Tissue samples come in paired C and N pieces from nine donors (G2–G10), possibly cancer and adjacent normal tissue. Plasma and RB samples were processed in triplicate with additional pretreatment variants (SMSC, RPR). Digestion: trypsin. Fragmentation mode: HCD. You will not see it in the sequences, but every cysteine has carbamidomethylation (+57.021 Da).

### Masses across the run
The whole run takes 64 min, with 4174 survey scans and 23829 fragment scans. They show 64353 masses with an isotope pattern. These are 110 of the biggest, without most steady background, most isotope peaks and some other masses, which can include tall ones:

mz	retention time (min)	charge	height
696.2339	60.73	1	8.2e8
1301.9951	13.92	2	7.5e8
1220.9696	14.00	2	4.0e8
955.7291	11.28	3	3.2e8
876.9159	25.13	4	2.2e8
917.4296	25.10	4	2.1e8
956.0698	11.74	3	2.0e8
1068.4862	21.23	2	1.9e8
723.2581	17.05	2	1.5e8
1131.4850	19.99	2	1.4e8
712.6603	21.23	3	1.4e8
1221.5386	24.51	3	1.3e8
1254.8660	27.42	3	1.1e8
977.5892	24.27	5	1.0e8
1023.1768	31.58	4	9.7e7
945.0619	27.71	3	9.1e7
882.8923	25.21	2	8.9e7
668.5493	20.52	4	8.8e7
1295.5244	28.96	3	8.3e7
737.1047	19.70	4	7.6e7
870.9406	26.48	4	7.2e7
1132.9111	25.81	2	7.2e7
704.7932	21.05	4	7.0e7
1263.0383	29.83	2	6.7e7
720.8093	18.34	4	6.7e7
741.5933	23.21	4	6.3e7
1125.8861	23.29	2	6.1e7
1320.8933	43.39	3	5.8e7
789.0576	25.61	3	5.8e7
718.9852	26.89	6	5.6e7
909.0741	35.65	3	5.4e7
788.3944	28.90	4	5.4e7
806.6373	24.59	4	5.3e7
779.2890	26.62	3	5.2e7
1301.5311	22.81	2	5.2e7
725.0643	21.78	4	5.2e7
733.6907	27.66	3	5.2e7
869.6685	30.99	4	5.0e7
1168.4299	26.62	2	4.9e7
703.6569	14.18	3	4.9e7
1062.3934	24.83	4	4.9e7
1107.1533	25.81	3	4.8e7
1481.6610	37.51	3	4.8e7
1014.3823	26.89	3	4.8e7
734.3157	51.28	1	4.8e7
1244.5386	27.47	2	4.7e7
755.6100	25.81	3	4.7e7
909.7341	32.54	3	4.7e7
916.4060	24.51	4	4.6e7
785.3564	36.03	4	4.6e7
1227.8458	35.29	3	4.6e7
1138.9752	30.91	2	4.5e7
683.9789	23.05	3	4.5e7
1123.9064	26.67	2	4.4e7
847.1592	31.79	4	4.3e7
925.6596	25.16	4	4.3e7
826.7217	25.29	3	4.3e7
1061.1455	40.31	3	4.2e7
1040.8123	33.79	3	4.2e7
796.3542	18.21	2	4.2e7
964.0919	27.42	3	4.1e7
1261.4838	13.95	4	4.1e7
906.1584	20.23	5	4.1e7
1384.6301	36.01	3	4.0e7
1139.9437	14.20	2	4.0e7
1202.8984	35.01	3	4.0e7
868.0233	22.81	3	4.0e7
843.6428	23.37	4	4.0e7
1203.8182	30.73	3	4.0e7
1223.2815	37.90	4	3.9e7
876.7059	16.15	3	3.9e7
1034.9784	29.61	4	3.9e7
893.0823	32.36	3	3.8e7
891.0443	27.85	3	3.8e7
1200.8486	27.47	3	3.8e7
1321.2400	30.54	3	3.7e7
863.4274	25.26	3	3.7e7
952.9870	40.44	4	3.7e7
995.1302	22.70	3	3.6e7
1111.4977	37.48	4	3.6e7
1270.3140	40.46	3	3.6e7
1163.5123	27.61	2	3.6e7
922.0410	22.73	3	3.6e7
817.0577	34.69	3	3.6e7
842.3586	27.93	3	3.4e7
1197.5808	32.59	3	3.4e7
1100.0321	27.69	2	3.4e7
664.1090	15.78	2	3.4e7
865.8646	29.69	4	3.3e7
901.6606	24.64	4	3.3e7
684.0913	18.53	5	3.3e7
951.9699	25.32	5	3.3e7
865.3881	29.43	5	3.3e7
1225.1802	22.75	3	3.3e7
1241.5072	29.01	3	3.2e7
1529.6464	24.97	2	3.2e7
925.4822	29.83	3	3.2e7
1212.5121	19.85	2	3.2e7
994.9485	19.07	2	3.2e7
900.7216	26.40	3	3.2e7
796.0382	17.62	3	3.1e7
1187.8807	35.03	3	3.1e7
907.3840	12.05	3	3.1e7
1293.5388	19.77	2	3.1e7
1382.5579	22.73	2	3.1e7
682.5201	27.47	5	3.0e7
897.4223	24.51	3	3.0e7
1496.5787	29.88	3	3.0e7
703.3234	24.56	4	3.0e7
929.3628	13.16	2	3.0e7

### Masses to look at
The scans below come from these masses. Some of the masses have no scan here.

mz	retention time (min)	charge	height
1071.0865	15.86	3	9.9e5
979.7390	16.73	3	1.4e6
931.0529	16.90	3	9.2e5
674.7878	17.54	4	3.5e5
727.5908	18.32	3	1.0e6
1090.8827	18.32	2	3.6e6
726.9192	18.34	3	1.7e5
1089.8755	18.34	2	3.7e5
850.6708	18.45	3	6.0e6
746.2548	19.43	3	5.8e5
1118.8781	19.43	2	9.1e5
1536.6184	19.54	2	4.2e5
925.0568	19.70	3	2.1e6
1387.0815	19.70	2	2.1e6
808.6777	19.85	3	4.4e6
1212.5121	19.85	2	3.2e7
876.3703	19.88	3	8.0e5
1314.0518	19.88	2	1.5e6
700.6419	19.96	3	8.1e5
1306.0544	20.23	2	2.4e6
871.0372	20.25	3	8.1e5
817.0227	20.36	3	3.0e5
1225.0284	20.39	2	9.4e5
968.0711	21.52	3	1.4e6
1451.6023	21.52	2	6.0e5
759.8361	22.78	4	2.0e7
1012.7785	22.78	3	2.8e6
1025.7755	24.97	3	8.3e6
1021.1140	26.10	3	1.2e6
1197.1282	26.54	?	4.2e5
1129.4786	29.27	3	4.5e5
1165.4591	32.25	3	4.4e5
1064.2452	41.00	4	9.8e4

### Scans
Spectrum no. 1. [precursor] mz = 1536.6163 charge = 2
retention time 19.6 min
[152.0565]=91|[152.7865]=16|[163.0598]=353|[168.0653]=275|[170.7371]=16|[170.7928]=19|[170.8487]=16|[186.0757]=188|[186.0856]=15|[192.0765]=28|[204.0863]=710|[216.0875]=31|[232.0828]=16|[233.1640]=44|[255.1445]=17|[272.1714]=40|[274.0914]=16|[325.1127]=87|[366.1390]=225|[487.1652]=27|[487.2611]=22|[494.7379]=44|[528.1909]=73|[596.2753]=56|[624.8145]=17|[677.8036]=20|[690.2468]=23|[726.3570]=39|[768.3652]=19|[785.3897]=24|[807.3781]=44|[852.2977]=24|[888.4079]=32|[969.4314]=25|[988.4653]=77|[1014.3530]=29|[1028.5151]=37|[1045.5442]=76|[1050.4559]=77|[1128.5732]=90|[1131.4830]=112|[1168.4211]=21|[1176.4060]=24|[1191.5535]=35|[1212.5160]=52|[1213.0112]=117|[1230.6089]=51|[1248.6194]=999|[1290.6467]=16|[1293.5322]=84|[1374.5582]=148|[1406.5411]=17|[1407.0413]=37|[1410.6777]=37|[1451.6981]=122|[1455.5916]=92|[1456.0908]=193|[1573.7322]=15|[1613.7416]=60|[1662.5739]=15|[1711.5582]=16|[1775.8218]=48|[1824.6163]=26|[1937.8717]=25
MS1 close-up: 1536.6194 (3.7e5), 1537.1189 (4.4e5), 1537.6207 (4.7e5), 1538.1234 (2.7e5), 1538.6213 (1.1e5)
Candidate: FLPSNGSAPR plus an N-glycan near 2027 Da; its composition is open 0.90
Matched peaks:
Y1	1248.6194
HexNAc oxonium	204.0863
HexNAc-2H2O oxonium	168.0653
HexHexNAc oxonium	366.1390
HexNAc-H2O oxonium	186.0757
Y2	1451.6981
Y0	1045.5442
Hex2HexNAc oxonium	528.1909
Y3	1613.7416
Y4	1775.8218
Y3(2+)	807.3781
a2	233.1640
y2	272.1714
Y2(2+)	726.3570
Y4(2+)	888.4079
Y5(2+)	969.4314
Y5	1937.8717
y8	785.3897
y5	487.2611
y8-17	768.3652
Y1(2+)	624.8145
y2-17	255.1445

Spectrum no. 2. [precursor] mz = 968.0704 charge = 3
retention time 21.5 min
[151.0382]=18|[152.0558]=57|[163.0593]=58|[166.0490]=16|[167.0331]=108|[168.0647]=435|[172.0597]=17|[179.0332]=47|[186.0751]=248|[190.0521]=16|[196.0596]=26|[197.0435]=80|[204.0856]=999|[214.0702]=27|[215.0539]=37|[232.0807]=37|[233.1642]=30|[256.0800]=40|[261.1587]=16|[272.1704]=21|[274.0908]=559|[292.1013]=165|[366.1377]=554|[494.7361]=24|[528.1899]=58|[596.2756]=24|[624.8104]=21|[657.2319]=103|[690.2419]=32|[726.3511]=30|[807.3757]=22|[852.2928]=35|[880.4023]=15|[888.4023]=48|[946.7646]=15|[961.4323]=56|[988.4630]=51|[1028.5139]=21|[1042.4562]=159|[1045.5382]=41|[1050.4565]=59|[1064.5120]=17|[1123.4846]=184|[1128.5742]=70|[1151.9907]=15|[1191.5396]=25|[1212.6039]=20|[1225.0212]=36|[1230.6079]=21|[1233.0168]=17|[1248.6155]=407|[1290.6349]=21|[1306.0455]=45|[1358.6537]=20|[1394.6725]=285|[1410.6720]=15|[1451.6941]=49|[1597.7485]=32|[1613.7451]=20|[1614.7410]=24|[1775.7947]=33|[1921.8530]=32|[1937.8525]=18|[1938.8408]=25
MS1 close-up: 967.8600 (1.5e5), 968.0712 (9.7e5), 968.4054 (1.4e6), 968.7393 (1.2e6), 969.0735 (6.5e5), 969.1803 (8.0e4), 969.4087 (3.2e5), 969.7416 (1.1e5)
Candidate: FLPSN[Glycan:HexNAc3Hex5Fuc1NeuAc1]GSAPR 0.90
Matched peaks:
HexNAc oxonium	204.0856
NeuAc-H2O oxonium	274.0908
HexHexNAc oxonium	366.1377
HexNAc-2H2O oxonium	168.0647
Y1	1248.6155
Y1+Fuc	1394.6725
HexNAc-H2O oxonium	186.0751
NeuAc oxonium	292.1013
HexHexNAcNeuAc oxonium	657.2319
Hex2HexNAc oxonium	528.1899
Y2	1451.6941
Y4(2+)	888.4023
Y0	1045.5382
Y4	1775.7947
Y2+Fuc	1597.7485
a2	233.1642
Y2(2+)	726.3511
Y5+i	1938.8408
Y3+i	1614.7410
Y3(2+)	807.3757
y2	272.1704
Y1(2+)	624.8104
Y3	1613.7451
Y5	1937.8525
b2	261.1587

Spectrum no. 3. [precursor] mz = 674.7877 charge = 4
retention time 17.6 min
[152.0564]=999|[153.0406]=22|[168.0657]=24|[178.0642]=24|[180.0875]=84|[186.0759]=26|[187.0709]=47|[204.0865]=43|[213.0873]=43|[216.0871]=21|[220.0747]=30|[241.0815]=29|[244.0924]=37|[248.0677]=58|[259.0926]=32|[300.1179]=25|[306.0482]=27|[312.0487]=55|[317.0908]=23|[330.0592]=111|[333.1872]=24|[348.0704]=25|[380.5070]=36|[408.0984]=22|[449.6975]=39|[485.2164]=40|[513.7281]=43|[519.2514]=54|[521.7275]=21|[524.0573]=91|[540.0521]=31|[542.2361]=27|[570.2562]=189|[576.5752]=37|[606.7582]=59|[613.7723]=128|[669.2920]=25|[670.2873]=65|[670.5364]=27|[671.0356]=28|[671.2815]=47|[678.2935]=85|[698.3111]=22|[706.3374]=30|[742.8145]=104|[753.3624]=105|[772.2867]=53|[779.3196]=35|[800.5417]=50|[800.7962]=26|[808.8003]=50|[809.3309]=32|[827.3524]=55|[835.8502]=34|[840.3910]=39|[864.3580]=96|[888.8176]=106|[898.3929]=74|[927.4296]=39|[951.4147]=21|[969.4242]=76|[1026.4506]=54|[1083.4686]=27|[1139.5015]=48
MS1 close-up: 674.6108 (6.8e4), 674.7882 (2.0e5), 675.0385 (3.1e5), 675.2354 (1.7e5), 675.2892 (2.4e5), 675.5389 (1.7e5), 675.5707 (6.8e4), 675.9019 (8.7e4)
Candidate: EGPREEEAAGGEEESPDSSPHGEASR 0.99
Matched peaks:
y11(2+)	570.2562
y12(2+)	613.7723
y7	753.3624
y14(2+)	742.8145
y17(2+)	864.3580
y13(2+)	678.2935
b9	969.4242
b8	898.3929
parent-18(4+)	670.2873
b12(2+)	606.7582
b7	827.3524
y5	519.2514
b10	1026.4506
y11	1139.5015
b2	187.0709
b13(2+)	671.2815
b10(2+)	513.7281
internal PD	213.0873
b9(2+)	485.2164
y8	840.3910
b8(2+)	449.6975
y9	927.4296
y17(3+)	576.5752
internal GGE	244.0924
y11(3+)	380.5070
b15(2+)	779.3196
y16(2+)	835.8502
internal EE	259.0926
internal EE-18	241.0815
b11	1083.4686
b11(2+)	542.2361
parent-17(4+)	670.5364
internal SPD	300.1179
y13-18(2+)	669.2920
y3	333.1872
b6	698.3111
y10(2+)	521.7275
b9-18	951.4147

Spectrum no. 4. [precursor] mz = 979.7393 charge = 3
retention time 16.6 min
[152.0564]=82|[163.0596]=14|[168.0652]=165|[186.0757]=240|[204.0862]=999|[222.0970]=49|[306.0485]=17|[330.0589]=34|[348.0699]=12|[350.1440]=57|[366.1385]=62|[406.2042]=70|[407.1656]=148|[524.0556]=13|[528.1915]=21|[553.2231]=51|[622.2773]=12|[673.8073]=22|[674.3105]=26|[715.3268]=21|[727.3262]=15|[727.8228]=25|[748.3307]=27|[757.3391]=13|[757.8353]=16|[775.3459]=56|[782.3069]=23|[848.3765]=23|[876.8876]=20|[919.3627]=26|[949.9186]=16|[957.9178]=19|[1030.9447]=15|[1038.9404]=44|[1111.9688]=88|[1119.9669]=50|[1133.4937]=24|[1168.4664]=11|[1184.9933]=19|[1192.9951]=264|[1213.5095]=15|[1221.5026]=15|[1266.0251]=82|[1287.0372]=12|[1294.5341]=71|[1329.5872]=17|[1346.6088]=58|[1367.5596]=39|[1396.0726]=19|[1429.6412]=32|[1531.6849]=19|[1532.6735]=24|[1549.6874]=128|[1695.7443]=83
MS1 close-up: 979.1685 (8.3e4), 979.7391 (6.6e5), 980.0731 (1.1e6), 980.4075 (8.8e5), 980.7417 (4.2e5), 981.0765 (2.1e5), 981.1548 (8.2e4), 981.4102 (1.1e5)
Candidate: NVTLHCTDGSSR carrying about 1591 Da of N-glycan of unsettled composition 0.90
Matched peaks:
HexNAc oxonium	204.0862
HexNAc-H2O oxonium	186.0757
HexNAc-2H2O oxonium	168.0652
Y1	1549.6874
Y1+Fuc	1695.7443
y4	406.2042
HexHexNAc oxonium	366.1385
Y0	1346.6088
Y1(2+)	775.3459
Y5(2+)	1119.9669
Y4(2+)	1038.9404
y8	919.3627
Y0(2+)+i	674.3105
y10	1133.4937
Y1+Fuc(2+)	848.3765
y7	782.3069
Y0(2+)	673.8073
Hex2HexNAc oxonium	528.1915
Y2(2+)	876.8876
Y3(2+)	957.9178
Y2+Fuc(2+)	949.9186
y6	622.2773

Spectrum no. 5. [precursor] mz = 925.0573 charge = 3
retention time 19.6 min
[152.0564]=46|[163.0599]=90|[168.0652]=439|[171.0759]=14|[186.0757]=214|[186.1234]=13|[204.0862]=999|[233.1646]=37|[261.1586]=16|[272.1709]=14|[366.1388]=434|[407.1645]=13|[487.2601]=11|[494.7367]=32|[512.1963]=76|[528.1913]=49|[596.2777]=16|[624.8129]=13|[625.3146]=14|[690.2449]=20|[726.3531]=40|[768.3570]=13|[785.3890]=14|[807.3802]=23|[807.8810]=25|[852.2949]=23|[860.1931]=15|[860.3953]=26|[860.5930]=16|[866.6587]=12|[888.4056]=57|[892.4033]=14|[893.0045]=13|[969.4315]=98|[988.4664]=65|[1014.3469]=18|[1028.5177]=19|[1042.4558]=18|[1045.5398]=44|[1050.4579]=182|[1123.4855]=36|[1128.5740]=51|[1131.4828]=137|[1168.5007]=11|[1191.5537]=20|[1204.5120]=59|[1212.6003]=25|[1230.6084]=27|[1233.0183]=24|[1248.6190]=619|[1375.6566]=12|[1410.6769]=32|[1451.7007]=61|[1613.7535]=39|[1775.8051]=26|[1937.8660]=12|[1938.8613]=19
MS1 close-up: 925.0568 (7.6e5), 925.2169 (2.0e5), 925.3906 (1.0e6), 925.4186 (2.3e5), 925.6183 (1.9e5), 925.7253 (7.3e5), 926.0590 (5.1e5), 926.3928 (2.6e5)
Candidate: FLPSN[Glycan:HexNAc3Hex6Fuc1]GSAPR 0.90
Matched peaks:
HexNAc oxonium	204.0862
Y1	1248.6190
HexNAc-2H2O oxonium	168.0652
HexHexNAc oxonium	366.1388
HexNAc-H2O oxonium	186.0757
Y5(2+)	969.4315
HexHexNAcFuc oxonium	512.1963
Y2	1451.7007
Y4(2+)	888.4056
Hex2HexNAc oxonium	528.1913
Y0	1045.5398
Y2(2+)	726.3531
Y3	1613.7535
a2	233.1646
Y4	1775.8051
Y3(2+)+i	807.8810
Y3(2+)	807.3802
Y5+i	1938.8613
b2	261.1586
y8	785.3890
Y1(2+)+i	625.3146
y2	272.1709
Y1(2+)	624.8129
y8-17	768.3570
Y5	1937.8660
y5	487.2601

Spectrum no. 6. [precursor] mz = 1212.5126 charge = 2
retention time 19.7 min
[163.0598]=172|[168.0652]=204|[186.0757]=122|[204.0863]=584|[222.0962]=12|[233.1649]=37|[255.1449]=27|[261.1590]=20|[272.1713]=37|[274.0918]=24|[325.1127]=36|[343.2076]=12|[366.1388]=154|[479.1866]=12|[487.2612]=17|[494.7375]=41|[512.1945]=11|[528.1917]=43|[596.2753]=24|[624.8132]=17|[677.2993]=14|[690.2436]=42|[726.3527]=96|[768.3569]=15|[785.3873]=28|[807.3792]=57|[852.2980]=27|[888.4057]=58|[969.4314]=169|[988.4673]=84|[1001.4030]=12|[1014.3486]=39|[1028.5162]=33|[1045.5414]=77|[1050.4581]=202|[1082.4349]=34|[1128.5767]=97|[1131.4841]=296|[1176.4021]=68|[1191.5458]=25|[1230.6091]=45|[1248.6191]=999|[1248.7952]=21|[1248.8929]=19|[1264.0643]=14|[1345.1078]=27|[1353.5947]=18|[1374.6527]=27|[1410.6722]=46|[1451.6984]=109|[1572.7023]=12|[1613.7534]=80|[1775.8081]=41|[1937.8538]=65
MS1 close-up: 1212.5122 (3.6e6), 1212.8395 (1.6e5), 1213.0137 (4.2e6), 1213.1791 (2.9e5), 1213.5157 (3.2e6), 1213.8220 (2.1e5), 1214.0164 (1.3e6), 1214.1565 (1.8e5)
Candidate: FLPSNGSAPR carrying about 1378 Da of N-glycan of unsettled composition 0.90
Matched peaks:
Y1	1248.6191
HexNAc oxonium	204.0863
HexNAc-2H2O oxonium	168.0652
Y5(2+)	969.4314
HexHexNAc oxonium	366.1388
HexNAc-H2O oxonium	186.0757
Y2	1451.6984
Y2(2+)	726.3527
Y3	1613.7534
Y0	1045.5414
Y5	1937.8538
Y4(2+)	888.4057
Y3(2+)	807.3792
Hex2HexNAc oxonium	528.1917
Y4	1775.8081
y2	272.1713
a2	233.1649
y8	785.3873
y2-17	255.1449
b2	261.1590
Y1(2+)	624.8132
y5	487.2612
y8-17	768.3569
y3	343.2076

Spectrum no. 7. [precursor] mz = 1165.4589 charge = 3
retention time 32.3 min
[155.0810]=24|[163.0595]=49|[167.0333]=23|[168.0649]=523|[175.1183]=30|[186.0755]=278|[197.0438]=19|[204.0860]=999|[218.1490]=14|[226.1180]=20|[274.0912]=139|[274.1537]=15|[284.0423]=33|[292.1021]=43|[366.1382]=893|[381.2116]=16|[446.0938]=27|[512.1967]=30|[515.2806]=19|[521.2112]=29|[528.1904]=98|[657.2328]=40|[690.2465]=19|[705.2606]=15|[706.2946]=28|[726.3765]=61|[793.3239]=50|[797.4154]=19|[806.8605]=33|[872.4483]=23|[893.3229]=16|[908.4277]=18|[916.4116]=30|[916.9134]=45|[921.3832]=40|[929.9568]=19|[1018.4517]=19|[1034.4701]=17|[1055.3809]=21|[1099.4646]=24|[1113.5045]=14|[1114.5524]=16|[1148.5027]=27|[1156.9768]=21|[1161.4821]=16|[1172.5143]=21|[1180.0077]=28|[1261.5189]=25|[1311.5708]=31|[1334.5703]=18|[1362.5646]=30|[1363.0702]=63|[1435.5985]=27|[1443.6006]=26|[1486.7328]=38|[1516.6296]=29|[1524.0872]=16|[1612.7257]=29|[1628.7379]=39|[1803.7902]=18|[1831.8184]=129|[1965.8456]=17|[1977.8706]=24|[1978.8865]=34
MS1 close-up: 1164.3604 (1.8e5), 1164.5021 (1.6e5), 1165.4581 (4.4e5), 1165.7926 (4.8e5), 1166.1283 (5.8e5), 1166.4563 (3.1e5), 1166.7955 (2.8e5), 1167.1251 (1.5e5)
Candidate: VDLEDFENNTAYAK plus an N-glycan near 1865 Da; its composition is open, taking the precursor as the M+1 isotope peak 0.90
Matched peaks:
HexNAc oxonium	204.0860
HexHexNAc oxonium	366.1382
HexNAc-2H2O oxonium	168.0649
HexNAc-H2O oxonium	186.0755
Y1	1831.8184
Hex2HexNAc oxonium	528.1904
Y1(2+)+i	916.9134
Y0	1628.7379
Y1(2+)	916.4116
Y4(2+)	1180.0077
y10	1172.5143
y3	381.2116
y2	218.1490

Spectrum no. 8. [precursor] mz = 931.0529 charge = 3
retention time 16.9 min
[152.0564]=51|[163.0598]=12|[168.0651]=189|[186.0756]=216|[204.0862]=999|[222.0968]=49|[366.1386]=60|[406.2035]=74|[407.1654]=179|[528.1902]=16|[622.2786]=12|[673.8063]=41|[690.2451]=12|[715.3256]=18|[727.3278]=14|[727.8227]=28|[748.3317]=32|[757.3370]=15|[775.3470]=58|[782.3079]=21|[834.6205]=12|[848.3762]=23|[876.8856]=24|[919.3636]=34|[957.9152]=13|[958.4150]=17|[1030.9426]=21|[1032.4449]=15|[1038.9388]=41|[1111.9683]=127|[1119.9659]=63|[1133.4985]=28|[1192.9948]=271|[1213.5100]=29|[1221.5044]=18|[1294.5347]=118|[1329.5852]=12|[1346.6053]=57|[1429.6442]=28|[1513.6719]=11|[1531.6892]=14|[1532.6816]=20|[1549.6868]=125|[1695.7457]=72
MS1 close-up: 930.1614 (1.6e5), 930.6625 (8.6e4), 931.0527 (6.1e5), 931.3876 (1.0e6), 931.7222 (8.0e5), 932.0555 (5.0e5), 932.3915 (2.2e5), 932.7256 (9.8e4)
Candidate: N[Glycan:HexNAc4Hex3Fuc1]VTLHCTDGSSR 0.90
Matched peaks:
HexNAc oxonium	204.0862
HexNAc-H2O oxonium	186.0756
HexNAc-2H2O oxonium	168.0651
Y1	1549.6868
y4	406.2035
Y1+Fuc	1695.7457
Y5(2+)	1119.9659
HexHexNAc oxonium	366.1386
Y1(2+)	775.3470
Y0	1346.6053
Y4(2+)	1038.9388
Y0(2+)	673.8063
y8	919.3636
y10	1133.4985
Y2(2+)	876.8856
Y1+Fuc(2+)	848.3762
y7	782.3079
Y3(2+)+i	958.4150
Hex2HexNAc oxonium	528.1902
y9	1032.4449
Y3(2+)	957.9152
y6	622.2786

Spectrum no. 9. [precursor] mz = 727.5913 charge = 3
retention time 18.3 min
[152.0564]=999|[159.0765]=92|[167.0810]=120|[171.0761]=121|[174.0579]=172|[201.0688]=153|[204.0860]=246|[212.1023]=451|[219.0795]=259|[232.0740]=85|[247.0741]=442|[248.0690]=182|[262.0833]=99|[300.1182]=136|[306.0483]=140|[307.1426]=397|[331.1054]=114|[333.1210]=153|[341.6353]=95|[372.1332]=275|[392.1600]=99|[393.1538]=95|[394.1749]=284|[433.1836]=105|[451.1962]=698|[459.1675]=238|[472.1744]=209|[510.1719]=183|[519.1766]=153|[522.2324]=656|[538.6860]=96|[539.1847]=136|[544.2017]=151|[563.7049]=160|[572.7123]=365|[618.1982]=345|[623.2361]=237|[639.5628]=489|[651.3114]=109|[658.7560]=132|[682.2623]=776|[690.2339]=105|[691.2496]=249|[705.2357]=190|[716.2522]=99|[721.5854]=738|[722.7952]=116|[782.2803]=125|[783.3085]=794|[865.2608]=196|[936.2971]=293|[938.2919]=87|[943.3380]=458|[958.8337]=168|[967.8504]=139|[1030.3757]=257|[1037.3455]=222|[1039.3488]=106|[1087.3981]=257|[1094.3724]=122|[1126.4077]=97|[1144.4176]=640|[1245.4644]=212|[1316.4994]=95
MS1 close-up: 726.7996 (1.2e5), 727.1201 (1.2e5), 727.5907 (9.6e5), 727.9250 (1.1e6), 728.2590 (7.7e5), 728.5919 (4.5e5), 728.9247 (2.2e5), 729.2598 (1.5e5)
Candidate: MDPNCSCATGGSCTCAGSCK 0.99
Matched peaks:
y7	783.3085
y6	682.2623
parent-18(3+)	721.5854
y4	451.1962
y5	522.2324
y11	1144.4176
y8	943.3380
internal PN	212.1023
b2	247.0741
y2	307.1426
y11(2+)	572.7123
b5	618.1982
b8	936.2971
y3	394.1749
internal PNC	372.1332
a2	219.0795
y9	1030.3757
y10	1087.3981
internal PNCS	459.1675
y12(2+)	623.2361
b9	1037.3455
y12	1245.4644
y8(2+)	472.1744
b7	865.2608
b6	705.2357
internal CS	248.0690
y18-18(2+)	958.8337
y11-18(2+)	563.7049
y6-17(2+)	333.1210
y10(2+)	544.2017
y18(2+)	967.8504
y13(2+)	658.7560
y15(2+)	782.2803
b10	1094.3724
internal PNCSCA	690.2339
y4-18	433.1836
y7(2+)	392.1600
internal CT	262.0833
y11-18	1126.4077
y6(2+)	341.6353
y13	1316.4994
internal TG	159.0765
internal CA	232.0740

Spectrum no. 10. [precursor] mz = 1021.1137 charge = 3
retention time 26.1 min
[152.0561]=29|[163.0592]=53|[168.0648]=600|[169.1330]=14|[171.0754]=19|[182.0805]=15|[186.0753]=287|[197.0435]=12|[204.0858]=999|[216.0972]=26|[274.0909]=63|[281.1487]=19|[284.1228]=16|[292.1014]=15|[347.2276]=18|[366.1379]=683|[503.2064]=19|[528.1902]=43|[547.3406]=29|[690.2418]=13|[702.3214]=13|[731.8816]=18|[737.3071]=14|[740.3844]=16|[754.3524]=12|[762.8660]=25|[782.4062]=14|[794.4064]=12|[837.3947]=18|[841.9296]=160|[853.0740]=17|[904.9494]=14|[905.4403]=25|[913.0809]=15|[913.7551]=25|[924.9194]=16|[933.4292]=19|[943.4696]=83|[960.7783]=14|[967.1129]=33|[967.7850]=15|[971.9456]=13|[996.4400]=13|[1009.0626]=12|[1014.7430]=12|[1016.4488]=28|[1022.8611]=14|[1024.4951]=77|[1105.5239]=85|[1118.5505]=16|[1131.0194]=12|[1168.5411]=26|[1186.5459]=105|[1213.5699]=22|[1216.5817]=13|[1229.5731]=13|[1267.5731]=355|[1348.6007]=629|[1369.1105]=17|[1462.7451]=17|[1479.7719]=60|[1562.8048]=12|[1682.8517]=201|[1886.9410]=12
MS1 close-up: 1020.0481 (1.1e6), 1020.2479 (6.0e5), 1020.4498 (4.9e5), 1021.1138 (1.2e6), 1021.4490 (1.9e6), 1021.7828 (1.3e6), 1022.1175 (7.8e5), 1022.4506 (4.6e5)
Candidate: SQNDKFNVSLTVK with an N-glycan of about 1582 Da, composition not settled 0.90
Matched peaks:
HexNAc oxonium	204.0858
HexHexNAc oxonium	366.1379
HexNAc-2H2O oxonium	168.0648
HexNAc-H2O oxonium	186.0753
Y1	1682.8517
Y1(2+)	841.9296
Y5(2+)	1186.5459
Y4(2+)	1105.5239
Y2(2+)	943.4696
Y3(2+)	1024.4951
Y0	1479.7719
Hex2HexNAc oxonium	528.1902
y5	547.3406
b2	216.0972
b8	933.4292
y3	347.2276
Y0(2+)	740.3844
b11-18	1216.5817
b6-18	702.3214

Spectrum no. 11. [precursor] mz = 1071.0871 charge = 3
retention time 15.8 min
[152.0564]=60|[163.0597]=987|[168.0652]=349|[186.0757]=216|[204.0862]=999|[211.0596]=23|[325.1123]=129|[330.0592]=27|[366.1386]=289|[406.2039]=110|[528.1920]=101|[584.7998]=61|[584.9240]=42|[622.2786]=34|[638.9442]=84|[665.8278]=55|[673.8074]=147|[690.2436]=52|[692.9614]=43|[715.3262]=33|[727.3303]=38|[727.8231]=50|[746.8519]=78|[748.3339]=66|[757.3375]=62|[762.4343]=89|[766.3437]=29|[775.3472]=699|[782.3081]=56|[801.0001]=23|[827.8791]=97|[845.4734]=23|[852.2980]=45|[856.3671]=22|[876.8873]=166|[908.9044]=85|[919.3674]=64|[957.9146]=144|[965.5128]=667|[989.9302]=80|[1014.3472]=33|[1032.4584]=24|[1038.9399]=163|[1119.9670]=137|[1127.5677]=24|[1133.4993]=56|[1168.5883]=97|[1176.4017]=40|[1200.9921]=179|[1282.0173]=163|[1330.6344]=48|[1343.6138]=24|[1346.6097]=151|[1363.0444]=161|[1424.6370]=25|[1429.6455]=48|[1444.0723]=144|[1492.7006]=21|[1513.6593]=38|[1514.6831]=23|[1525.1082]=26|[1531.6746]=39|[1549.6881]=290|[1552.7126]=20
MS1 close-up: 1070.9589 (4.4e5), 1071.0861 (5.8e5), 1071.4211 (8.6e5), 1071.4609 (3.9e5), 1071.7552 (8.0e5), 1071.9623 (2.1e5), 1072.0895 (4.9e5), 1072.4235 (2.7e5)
Candidate: N[Glycan:HexNAc2Hex9]VTLHCTDGSSR 0.90
Matched peaks:
HexNAc oxonium	204.0862
Y1(2+)	775.3472
HexNAc-2H2O oxonium	168.0652
Y1	1549.6881
HexHexNAc oxonium	366.1386
HexNAc-H2O oxonium	186.0757
Y2(2+)	876.8873
Y4(2+)	1038.9399
Y0	1346.6097
Y0(2+)	673.8074
Y3(2+)	957.9146
Y5(2+)	1119.9670
y4	406.2039
Hex2HexNAc oxonium	528.1920
Y3(3+)	638.9442
y8	919.3674
y7	782.3081
y10	1133.4993
Y4(3+)	692.9614
Y2(3+)	584.9240
y6	622.2786
y9	1032.4584

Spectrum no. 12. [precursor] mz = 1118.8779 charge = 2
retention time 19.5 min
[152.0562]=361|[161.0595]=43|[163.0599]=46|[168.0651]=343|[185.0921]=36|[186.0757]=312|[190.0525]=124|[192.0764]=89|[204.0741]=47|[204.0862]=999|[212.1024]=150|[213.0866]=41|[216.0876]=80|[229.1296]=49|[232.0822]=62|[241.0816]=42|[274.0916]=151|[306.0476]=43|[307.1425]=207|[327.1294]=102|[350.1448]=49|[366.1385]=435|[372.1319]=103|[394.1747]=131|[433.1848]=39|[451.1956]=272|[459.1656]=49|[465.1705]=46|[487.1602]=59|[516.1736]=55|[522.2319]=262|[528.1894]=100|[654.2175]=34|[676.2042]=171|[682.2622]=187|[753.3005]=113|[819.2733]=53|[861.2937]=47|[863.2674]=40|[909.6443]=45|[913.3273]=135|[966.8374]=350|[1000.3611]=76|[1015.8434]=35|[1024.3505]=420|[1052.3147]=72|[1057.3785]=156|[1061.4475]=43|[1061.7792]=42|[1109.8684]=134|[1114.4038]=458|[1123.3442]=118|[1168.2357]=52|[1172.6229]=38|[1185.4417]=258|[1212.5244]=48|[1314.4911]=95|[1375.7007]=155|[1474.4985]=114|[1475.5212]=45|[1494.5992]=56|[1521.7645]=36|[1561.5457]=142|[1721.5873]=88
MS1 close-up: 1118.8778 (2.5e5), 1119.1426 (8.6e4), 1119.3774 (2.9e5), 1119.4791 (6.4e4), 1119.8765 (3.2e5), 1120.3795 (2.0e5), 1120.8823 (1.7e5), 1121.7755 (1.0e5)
Candidate: [Acetyl]-M[Oxidation]DPNCSCEAGGSCACAGSCK 0.99
Matched peaks:
y11	1114.4038
y19(2+)	1024.3505
y18(2+)	966.8374
y4	451.1956
y5	522.2319
y12	1185.4417
y2	307.1425
y6	682.2622
b5	676.2042
y10	1057.3785
internal PN	212.1024
y15	1561.5457
y8	913.3273
parent-18(2+)	1109.8684
y3	394.1747
b1	190.0525
b9	1123.3442
y7	753.3005
internal PNC	372.1319
internal DPN	327.1294
y13	1314.4911
y16	1721.5873
y9	1000.3611
b8	1052.3147
internal DPNC	487.1602
b4	516.1736
internal PNCS	459.1656
y16(2+)	861.2937
b2-64	241.0816
internal DP	213.0866
y4-18	433.1848
internal DP-28	185.0921
y19-17(2+)	1015.8434

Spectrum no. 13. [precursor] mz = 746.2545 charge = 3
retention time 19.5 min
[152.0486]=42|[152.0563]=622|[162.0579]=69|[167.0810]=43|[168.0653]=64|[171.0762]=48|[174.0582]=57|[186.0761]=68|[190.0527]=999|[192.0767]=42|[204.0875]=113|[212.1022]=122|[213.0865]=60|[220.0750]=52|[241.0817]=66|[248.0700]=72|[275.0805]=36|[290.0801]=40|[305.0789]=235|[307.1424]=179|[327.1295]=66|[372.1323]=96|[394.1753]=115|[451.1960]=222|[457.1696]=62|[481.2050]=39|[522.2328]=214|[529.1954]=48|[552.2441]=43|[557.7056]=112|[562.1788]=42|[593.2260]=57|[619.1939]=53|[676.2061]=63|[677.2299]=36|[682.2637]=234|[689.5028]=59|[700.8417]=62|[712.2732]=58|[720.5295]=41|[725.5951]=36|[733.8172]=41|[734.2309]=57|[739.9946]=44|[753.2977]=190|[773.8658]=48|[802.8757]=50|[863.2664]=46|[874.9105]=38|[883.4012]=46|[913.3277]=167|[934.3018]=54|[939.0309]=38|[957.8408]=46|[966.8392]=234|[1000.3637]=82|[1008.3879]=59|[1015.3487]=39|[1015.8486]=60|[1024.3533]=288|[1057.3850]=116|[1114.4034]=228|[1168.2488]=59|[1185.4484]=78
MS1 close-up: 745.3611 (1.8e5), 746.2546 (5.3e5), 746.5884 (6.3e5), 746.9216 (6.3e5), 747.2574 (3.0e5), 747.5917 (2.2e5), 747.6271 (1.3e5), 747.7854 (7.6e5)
The same neutral mass as scan 12, in a different charge state and at about the same time. The peaks in common include that scan's y7, y8, y9, y10, y11, y12, y18(2+) and y19(2+).
Candidate: [Acetyl]-M[Oxidation]DPNCSCEAGGSCACAGSCK 0.99
Matched peaks:
b1	190.0527
y19(2+)	1024.3533
b2	305.0789
y6	682.2637
y18(2+)	966.8392
y11	1114.4034
y4	451.1960
y5	522.2328
y7	753.2977
y2	307.1424
y8	913.3277
internal PN	212.1022
y10	1057.3850
y3	394.1753
y11(2+)	557.7056
internal PNC	372.1323
y9	1000.3637
y12	1185.4484
internal CS	248.0700
a1	162.0579
b2-64	241.0817
internal DPN	327.1295
b5	676.2061
y8(2+)	457.1696
y19-17(2+)	1015.8486
internal DP	213.0865
y12(2+)	593.2260
internal PNCSC	619.1939
internal CS-28	220.0750
y10(2+)	529.1954
y18-18(2+)	957.8408
internal CE	290.0801
y19-18(2+)	1015.3487
internal NC	275.0805

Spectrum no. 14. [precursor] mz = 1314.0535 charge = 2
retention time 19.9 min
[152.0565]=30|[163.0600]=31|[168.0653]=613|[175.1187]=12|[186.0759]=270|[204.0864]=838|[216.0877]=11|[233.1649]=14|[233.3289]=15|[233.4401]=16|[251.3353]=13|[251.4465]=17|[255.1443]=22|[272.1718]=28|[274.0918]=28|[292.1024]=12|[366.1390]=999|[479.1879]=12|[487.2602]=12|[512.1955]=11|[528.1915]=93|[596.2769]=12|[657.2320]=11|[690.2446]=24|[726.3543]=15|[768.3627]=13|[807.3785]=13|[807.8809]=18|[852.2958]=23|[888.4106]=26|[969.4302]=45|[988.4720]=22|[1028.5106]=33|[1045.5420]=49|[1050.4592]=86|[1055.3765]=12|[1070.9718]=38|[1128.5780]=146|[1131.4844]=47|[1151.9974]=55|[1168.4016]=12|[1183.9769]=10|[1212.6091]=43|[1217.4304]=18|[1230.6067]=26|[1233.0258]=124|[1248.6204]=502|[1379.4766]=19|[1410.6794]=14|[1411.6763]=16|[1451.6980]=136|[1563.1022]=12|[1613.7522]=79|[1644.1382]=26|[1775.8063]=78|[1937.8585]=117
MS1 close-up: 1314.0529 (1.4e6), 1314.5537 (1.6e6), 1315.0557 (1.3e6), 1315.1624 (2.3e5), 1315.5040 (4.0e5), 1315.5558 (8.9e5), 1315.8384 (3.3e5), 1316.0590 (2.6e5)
Candidate: FLPSNGSAPR, glycosylated (about 1582 Da of glycan, composition uncertain) 0.90
Matched peaks:
HexHexNAc oxonium	366.1390
HexNAc oxonium	204.0864
HexNAc-2H2O oxonium	168.0653
Y1	1248.6204
HexNAc-H2O oxonium	186.0759
Y2	1451.6980
Y5	1937.8585
Hex2HexNAc oxonium	528.1915
Y3	1613.7522
Y4	1775.8063
Y0	1045.5420
Y5(2+)	969.4302
y2	272.1718
Y4(2+)	888.4106
y2-17	255.1443
Y3(2+)+i	807.8809
Y2(2+)	726.3543
a2	233.1649
Y3(2+)	807.3785
y8-17	768.3627
y1	175.1187
y5	487.2602

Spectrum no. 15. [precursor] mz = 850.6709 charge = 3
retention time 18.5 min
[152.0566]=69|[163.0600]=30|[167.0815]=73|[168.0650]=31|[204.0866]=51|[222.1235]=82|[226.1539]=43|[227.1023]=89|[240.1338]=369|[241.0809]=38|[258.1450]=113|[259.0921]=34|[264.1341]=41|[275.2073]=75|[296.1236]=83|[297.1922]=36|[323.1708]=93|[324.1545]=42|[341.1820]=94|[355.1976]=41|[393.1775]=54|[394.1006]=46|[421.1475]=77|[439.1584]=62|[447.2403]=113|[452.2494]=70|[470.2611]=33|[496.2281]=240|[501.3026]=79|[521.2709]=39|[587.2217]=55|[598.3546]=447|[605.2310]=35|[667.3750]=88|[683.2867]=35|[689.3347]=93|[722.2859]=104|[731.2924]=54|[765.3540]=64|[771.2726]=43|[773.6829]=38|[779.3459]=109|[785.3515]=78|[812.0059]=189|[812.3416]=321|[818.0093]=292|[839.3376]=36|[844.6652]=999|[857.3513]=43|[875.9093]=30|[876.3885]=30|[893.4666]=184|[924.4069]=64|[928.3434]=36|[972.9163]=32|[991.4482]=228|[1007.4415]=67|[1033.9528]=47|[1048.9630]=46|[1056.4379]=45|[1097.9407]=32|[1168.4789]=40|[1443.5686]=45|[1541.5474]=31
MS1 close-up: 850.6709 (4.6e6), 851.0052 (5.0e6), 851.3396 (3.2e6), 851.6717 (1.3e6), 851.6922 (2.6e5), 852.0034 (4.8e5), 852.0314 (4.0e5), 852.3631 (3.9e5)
Candidate: SEISCCQKNEACLGESGMCDSK 0.35
Matched peaks:
parent-18(3+)	844.6652
y13(2+)	722.2859
y13	1443.5686

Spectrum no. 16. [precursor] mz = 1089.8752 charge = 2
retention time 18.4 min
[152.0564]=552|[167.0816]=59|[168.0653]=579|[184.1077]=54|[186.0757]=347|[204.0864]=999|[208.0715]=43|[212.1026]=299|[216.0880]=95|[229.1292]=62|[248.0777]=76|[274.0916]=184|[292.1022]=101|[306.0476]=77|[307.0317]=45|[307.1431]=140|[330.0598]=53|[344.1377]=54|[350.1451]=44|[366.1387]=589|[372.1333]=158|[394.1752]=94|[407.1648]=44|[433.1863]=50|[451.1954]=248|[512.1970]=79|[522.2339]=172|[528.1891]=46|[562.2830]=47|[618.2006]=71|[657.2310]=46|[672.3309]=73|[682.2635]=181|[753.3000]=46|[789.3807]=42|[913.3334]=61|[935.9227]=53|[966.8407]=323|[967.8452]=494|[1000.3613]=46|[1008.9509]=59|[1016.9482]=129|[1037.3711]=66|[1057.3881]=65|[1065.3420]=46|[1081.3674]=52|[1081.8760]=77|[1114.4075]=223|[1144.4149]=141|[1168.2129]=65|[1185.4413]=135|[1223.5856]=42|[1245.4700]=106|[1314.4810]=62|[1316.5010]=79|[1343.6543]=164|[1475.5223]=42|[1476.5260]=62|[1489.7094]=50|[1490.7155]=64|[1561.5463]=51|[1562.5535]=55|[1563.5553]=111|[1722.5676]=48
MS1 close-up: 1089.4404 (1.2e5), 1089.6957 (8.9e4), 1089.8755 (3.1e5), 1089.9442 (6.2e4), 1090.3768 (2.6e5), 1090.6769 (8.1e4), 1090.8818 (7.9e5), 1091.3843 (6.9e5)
Compared with scan 12, the neutral mass is about 58.01 Da lighter. Recurring here: scan 12's y8, y9, y10, y11, y12, y13, y15 and y18(2+). Shifted by that mass: that scan's b5 to 618.2006, b9 to 1065.3420.
Candidate: MDPNCSCEAGGSCACAGSCK 0.99
Matched peaks:
y18(2+)	966.8407
y4	451.1954
y11	1114.4075
y6	682.2635
y5	522.2339
internal PNC	372.1333
y2	307.1431
y12	1185.4413
y3	394.1752
parent-17(2+)+i	1081.8760
b5	618.2006
y10	1057.3881
y13	1314.4810
y8	913.3334
y15+i	1562.5535
parent-17(2+)	1081.3674
y15	1561.5463
y4-18	433.1863
b9	1065.3420
y9	1000.3613
y7	753.3000

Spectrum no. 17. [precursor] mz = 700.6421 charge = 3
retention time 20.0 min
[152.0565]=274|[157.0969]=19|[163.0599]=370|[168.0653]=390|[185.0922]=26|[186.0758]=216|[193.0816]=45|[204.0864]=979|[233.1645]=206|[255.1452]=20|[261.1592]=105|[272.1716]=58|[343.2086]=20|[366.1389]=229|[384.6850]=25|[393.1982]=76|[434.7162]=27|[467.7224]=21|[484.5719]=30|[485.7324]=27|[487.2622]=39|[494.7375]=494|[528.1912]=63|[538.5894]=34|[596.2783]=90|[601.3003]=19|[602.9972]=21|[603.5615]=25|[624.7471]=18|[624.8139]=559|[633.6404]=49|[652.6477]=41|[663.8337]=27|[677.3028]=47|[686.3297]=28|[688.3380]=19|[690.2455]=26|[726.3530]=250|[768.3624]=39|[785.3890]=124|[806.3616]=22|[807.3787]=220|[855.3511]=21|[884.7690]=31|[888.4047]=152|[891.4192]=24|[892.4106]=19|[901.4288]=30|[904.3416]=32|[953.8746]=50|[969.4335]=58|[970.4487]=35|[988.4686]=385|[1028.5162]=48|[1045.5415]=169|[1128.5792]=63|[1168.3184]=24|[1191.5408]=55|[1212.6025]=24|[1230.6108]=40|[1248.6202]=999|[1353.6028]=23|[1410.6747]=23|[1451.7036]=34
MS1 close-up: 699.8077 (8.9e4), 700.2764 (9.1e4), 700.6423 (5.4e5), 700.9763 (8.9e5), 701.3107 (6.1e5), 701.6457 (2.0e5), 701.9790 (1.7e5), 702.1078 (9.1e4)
Candidate: FLPSN[Glycan:HexNAc2Hex4]GSAPR 0.90
Matched peaks:
Y1	1248.6202
HexNAc oxonium	204.0864
Y1(2+)	624.8139
HexNAc-2H2O oxonium	168.0653
Y2(2+)	726.3530
HexHexNAc oxonium	366.1389
Y3(2+)	807.3787
HexNAc-H2O oxonium	186.0758
a2	233.1645
Y0	1045.5415
Y4(2+)	888.4047
y8	785.3890
b2	261.1592
y8(2+)	393.1982
Hex2HexNAc oxonium	528.1912
Y5(2+)	969.4335
y2	272.1716
y5	487.2622
y8-17	768.3624
Y2	1451.7036
Y3(3+)	538.5894
Y2(3+)	484.5719
internal PS	185.0922
y8-17(2+)	384.6850
y3	343.2086
y2-17	255.1452
y6	601.3003
internal PS-28	157.0969
y7	688.3380

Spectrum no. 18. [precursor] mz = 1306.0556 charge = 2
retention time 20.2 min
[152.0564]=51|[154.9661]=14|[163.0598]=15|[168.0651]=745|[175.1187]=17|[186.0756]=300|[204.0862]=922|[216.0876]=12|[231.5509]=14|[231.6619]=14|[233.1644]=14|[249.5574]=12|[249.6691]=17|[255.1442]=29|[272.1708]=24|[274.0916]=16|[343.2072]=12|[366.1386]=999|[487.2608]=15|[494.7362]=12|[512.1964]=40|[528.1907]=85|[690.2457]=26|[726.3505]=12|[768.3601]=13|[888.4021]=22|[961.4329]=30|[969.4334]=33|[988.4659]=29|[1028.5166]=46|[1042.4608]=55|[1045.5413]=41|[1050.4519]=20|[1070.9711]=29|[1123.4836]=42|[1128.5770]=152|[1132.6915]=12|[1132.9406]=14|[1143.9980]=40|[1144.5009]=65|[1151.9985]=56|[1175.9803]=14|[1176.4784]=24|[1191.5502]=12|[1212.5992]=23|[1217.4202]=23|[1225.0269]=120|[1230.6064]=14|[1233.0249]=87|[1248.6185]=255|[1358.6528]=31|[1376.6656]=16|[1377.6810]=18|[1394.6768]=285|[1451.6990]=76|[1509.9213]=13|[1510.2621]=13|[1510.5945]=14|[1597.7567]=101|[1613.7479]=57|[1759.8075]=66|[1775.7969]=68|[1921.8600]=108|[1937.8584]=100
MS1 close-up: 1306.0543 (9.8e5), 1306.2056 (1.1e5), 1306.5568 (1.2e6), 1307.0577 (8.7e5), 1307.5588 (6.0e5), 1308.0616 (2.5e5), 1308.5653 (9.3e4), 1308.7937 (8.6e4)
Candidate: FLPSNGSAPR, glycosylated (about 1566 Da of glycan, composition uncertain) 0.90
Matched peaks:
HexHexNAc oxonium	366.1386
HexNAc oxonium	204.0862
HexNAc-2H2O oxonium	168.0651
HexNAc-H2O oxonium	186.0756
Y1+Fuc	1394.6768
Y1	1248.6185
Y2+Fuc	1597.7567
Y5	1937.8584
Hex2HexNAc oxonium	528.1907
Y2	1451.6990
Y4	1775.7969
Y3	1613.7479
Y0	1045.5413
HexHexNAcFuc oxonium	512.1964
Y5(2+)	969.4334
y2-17	255.1442
y2	272.1708
Y4(2+)	888.4021
y1	175.1187
y5	487.2608
a2	233.1644
y8-17	768.3601
y3	343.2072
Y2(2+)	726.3505

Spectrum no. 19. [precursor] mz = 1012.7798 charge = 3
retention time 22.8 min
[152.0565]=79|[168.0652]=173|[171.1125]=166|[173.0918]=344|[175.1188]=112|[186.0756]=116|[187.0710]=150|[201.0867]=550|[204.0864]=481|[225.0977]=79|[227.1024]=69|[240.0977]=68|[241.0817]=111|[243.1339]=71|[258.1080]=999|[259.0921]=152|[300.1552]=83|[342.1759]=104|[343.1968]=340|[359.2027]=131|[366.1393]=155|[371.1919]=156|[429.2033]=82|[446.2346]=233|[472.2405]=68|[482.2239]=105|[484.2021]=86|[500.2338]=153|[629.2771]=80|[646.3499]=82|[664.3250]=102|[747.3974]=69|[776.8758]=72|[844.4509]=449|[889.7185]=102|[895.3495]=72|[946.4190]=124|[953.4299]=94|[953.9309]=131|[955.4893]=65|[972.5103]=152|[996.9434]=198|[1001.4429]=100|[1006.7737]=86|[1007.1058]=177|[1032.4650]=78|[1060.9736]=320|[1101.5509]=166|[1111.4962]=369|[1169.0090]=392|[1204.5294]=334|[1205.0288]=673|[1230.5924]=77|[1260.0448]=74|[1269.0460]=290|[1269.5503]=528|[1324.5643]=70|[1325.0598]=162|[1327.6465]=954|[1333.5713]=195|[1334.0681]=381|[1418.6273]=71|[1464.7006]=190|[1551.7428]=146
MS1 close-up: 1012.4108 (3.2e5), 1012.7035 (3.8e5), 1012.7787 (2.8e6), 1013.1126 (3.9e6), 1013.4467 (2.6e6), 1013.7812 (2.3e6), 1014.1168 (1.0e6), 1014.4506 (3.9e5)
Candidate: AEGLEEADTGASGCHSHPEEQPTSISPSR 0.99
Matched peaks:
b3	258.1080
y12	1327.6465
y23(2+)+i	1205.0288
b2	201.0867
y24(2+)+i	1269.5503
y8	844.4509
y22(2+)	1169.0090
y25(2+)+i	1334.0681
y21(2+)	1111.4962
a2	173.0918
a4	343.1968
y23(2+)	1204.5294
y20(2+)	1060.9736
y24(2+)	1269.0460
y4	446.2346
y18(2+)	996.9434
y25(2+)	1333.5713
y13	1464.7006
parent-17(3+)	1007.1058
y10	1101.5509
internal GL	171.1125
y25-17(2+)	1325.0598
b4	371.1919
b5	500.2338
y9	972.5103
internal EE	259.0921
internal EG	187.0710
y14	1551.7428
y3	359.2027
y17(2+)+i	953.9309
y1	175.1188
internal EE-18	241.0817
b5-18	482.2239
y3-17	342.1759
y12(2+)	664.3250
y17(2+)	953.4299
parent-18(3+)	1006.7737
internal PEEQ	484.2021
internal EGL	300.1552
y6	646.3499
b6	629.2771
internal HS	225.0977
y19(2+)	1032.4650
y11	1230.5924
y24-18(2+)	1260.0448
internal LE	243.1339
y27(2+)	1418.6273
y25-18(2+)	1324.5643
y7	747.3974
internal PE	227.1024
a5	472.2405
b3-18	240.0977
y9-17	955.4893

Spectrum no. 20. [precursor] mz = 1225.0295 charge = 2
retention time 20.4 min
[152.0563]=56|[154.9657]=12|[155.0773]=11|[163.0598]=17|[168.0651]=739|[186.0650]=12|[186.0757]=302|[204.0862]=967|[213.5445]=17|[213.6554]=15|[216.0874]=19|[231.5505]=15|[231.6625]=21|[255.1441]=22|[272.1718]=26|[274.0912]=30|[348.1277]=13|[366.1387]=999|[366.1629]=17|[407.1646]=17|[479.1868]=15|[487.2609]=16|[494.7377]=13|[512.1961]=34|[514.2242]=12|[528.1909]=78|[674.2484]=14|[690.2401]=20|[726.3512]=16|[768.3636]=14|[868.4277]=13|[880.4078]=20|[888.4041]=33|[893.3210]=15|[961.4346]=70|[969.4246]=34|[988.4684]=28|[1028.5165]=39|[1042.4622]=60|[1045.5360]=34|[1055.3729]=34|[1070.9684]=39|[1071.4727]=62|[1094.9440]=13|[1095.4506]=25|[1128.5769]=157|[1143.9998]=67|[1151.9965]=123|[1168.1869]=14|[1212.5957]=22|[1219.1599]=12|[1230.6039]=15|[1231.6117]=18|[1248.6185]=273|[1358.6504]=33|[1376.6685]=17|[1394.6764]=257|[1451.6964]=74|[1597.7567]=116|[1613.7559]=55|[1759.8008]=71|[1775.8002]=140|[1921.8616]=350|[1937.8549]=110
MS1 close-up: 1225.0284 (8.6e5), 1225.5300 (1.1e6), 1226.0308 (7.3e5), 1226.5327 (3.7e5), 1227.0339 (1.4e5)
Candidate: FLPSN[Glycan:HexNAc3Hex4Fuc1]GSAPR 0.90
Matched peaks:
HexHexNAc oxonium	366.1387
HexNAc oxonium	204.0862
HexNAc-2H2O oxonium	168.0651
HexNAc-H2O oxonium	186.0757
Y1	1248.6185
Y1+Fuc	1394.6764
Y4	1775.8002
Y2+Fuc	1597.7567
Y5	1937.8549
Hex2HexNAc oxonium	528.1909
Y2	1451.6964
Y3	1613.7559
HexHexNAcFuc oxonium	512.1961
Y5(2+)	969.4246
Y0	1045.5360
Y4(2+)	888.4041
y2	272.1718
y2-17	255.1441
y5	487.2609
Y2(2+)	726.3512
y8-17	768.3636
internal PSNGSA	514.2242

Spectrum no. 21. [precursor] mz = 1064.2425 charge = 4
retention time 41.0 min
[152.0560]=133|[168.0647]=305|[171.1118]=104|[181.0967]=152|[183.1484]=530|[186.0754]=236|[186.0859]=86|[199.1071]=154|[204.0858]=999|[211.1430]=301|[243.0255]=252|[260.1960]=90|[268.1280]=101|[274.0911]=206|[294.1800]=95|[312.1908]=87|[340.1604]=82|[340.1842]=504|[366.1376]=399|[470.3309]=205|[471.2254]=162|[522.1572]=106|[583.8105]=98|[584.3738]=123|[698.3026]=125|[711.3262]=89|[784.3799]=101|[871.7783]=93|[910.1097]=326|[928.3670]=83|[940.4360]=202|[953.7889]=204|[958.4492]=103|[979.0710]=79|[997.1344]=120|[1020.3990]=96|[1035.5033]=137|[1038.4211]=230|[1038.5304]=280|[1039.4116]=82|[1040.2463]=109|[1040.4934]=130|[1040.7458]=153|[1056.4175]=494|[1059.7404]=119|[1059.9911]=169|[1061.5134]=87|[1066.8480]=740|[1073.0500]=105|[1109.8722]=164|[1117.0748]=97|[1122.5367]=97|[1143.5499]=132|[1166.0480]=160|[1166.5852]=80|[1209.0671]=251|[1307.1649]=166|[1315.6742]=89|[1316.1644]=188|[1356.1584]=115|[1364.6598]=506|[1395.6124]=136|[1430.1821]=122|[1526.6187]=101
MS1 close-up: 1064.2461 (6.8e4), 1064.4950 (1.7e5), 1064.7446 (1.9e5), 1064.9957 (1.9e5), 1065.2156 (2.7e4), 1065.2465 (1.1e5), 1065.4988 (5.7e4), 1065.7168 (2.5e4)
Candidate: SSS[Phospho]PTSSLTQPIEMPTLSSS[Phospho]PTEERPTVGPGQQDNPLLK 0.40; else S[Phospho]SSPTSSLTQPIEMPTLSSS[Phospho]PTEERPTVGPGQQDNPLLK 0.20; else SS[Phospho]SPTSSLTQPIEMPTLSSS[Phospho]PTEERPTVGPGQQDNPLLK 0.10
Matched peaks, taking the likeliest candidate:
y29(3+)	1066.8480
y25(2+)	1364.6598
internal PIE	340.1842
b10	1056.4175
y25(3+)	910.1097
y19(2+)	1038.5304
y22(2+)	1209.0671
b10-18	1038.4211
y4	470.3309
y26(3+)	953.7889
y25-98(2+)+i	1316.1644
parent-17(4+)	1059.9911
internal PIEM	471.2254
b13	1395.6124
y5	584.3738
y26(2+)	1430.1821
parent-18(4+)	1059.7404
y25-17(2+)	1356.1584
b5-18	522.1572
y20-98(2+)	1073.0500
b10-98	958.4492
y11(2+)	583.8105
internal PTL-18	294.1800
y2	260.1960
y25-98(2+)	1315.6742
internal PTL	312.1908
b9	928.3670
internal GPGQ	340.1604

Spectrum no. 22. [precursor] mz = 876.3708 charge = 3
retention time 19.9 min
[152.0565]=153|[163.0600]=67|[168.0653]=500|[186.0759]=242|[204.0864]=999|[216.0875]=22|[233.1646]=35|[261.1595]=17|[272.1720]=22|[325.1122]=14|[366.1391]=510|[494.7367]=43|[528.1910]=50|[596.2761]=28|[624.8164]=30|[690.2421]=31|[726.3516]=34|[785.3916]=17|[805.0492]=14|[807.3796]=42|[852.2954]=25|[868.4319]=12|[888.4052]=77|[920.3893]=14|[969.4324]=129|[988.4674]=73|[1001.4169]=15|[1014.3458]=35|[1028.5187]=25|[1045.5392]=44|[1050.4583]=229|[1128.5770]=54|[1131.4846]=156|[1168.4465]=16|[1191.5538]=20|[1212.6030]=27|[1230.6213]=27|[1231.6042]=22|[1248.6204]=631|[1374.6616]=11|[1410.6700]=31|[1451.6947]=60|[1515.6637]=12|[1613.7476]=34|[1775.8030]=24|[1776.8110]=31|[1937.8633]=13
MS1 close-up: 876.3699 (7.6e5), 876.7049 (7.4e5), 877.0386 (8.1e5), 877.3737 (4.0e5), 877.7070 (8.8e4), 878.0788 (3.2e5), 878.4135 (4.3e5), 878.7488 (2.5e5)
Candidate: FLPSN[Glycan:HexNAc3Hex6]GSAPR 0.90
Matched peaks:
HexNAc oxonium	204.0864
Y1	1248.6204
HexHexNAc oxonium	366.1391
HexNAc-2H2O oxonium	168.0653
HexNAc-H2O oxonium	186.0759
Y5(2+)	969.4324
Y4(2+)	888.4052
Y2	1451.6947
Hex2HexNAc oxonium	528.1910
Y0	1045.5392
Y3(2+)	807.3796
a2	233.1646
Y3	1613.7476
Y2(2+)	726.3516
Y4+i	1776.8110
Y1(2+)	624.8164
Y4	1775.8030
y2	272.1720
y8	785.3916
b2	261.1595
Y5	1937.8633

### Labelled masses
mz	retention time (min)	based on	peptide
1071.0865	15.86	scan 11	N[Glycan:HexNAc2Hex9]VTLHCTDGSSR
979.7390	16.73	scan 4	NVTLHCTDGSSR plus an N-glycan near 1591 Da; its composition is open
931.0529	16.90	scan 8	N[Glycan:HexNAc4Hex3Fuc1]VTLHCTDGSSR
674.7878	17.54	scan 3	EGPREEEAAGGEEESPDSSPHGEASR
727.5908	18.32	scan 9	MDPNCSCATGGSCTCAGSCK
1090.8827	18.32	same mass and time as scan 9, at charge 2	MDPNCSCATGGSCTCAGSCK
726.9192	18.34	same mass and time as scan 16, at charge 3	MDPNCSCEAGGSCACAGSCK
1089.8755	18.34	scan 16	MDPNCSCEAGGSCACAGSCK
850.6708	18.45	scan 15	SEISCCQKNEACLGESGMCDSK (only a guess)
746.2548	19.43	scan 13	[Acetyl]-M[Oxidation]DPNCSCEAGGSCACAGSCK
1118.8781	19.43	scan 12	[Acetyl]-M[Oxidation]DPNCSCEAGGSCACAGSCK
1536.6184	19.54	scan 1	FLPSNGSAPR with an N-glycan of about 2027 Da, composition not settled
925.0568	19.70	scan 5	FLPSN[Glycan:HexNAc3Hex6Fuc1]GSAPR
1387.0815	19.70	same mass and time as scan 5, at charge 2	FLPSN[Glycan:HexNAc3Hex6Fuc1]GSAPR
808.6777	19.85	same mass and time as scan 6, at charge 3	FLPSNGSAPR, glycosylated (about 1378 Da of glycan, composition uncertain)
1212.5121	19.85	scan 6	FLPSNGSAPR carrying about 1378 Da of N-glycan of unsettled composition
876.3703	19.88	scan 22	FLPSN[Glycan:HexNAc3Hex6]GSAPR
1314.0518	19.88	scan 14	FLPSNGSAPR plus an N-glycan near 1582 Da; its composition is open
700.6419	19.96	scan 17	FLPSN[Glycan:HexNAc2Hex4]GSAPR
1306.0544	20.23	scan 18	FLPSNGSAPR carrying about 1566 Da of N-glycan of unsettled composition
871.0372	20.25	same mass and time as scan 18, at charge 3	FLPSNGSAPR with an N-glycan of about 1566 Da, composition not settled
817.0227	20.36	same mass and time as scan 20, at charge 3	FLPSN[Glycan:HexNAc3Hex4Fuc1]GSAPR
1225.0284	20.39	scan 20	FLPSN[Glycan:HexNAc3Hex4Fuc1]GSAPR
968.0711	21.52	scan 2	FLPSN[Glycan:HexNAc3Hex5Fuc1NeuAc1]GSAPR
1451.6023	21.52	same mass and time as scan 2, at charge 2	FLPSN[Glycan:HexNAc3Hex5Fuc1NeuAc1]GSAPR
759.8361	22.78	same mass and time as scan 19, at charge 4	AEGLEEADTGASGCHSHPEEQPTSISPSR
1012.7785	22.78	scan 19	AEGLEEADTGASGCHSHPEEQPTSISPSR
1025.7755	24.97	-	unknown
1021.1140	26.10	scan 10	SQNDKFNVSLTVK with an N-glycan of about 1582 Da, composition not settled
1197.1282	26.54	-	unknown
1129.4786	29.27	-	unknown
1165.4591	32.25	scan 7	VDLEDFENNTAYAK plus an N-glycan near 1865 Da; its composition is open, taking the precursor as the M+1 isotope peak
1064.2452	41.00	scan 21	SSS[Phospho]PTSSLTQPIEMPTLSSS[Phospho]PTEERPTVGPGQQDNPLLK (only a guess)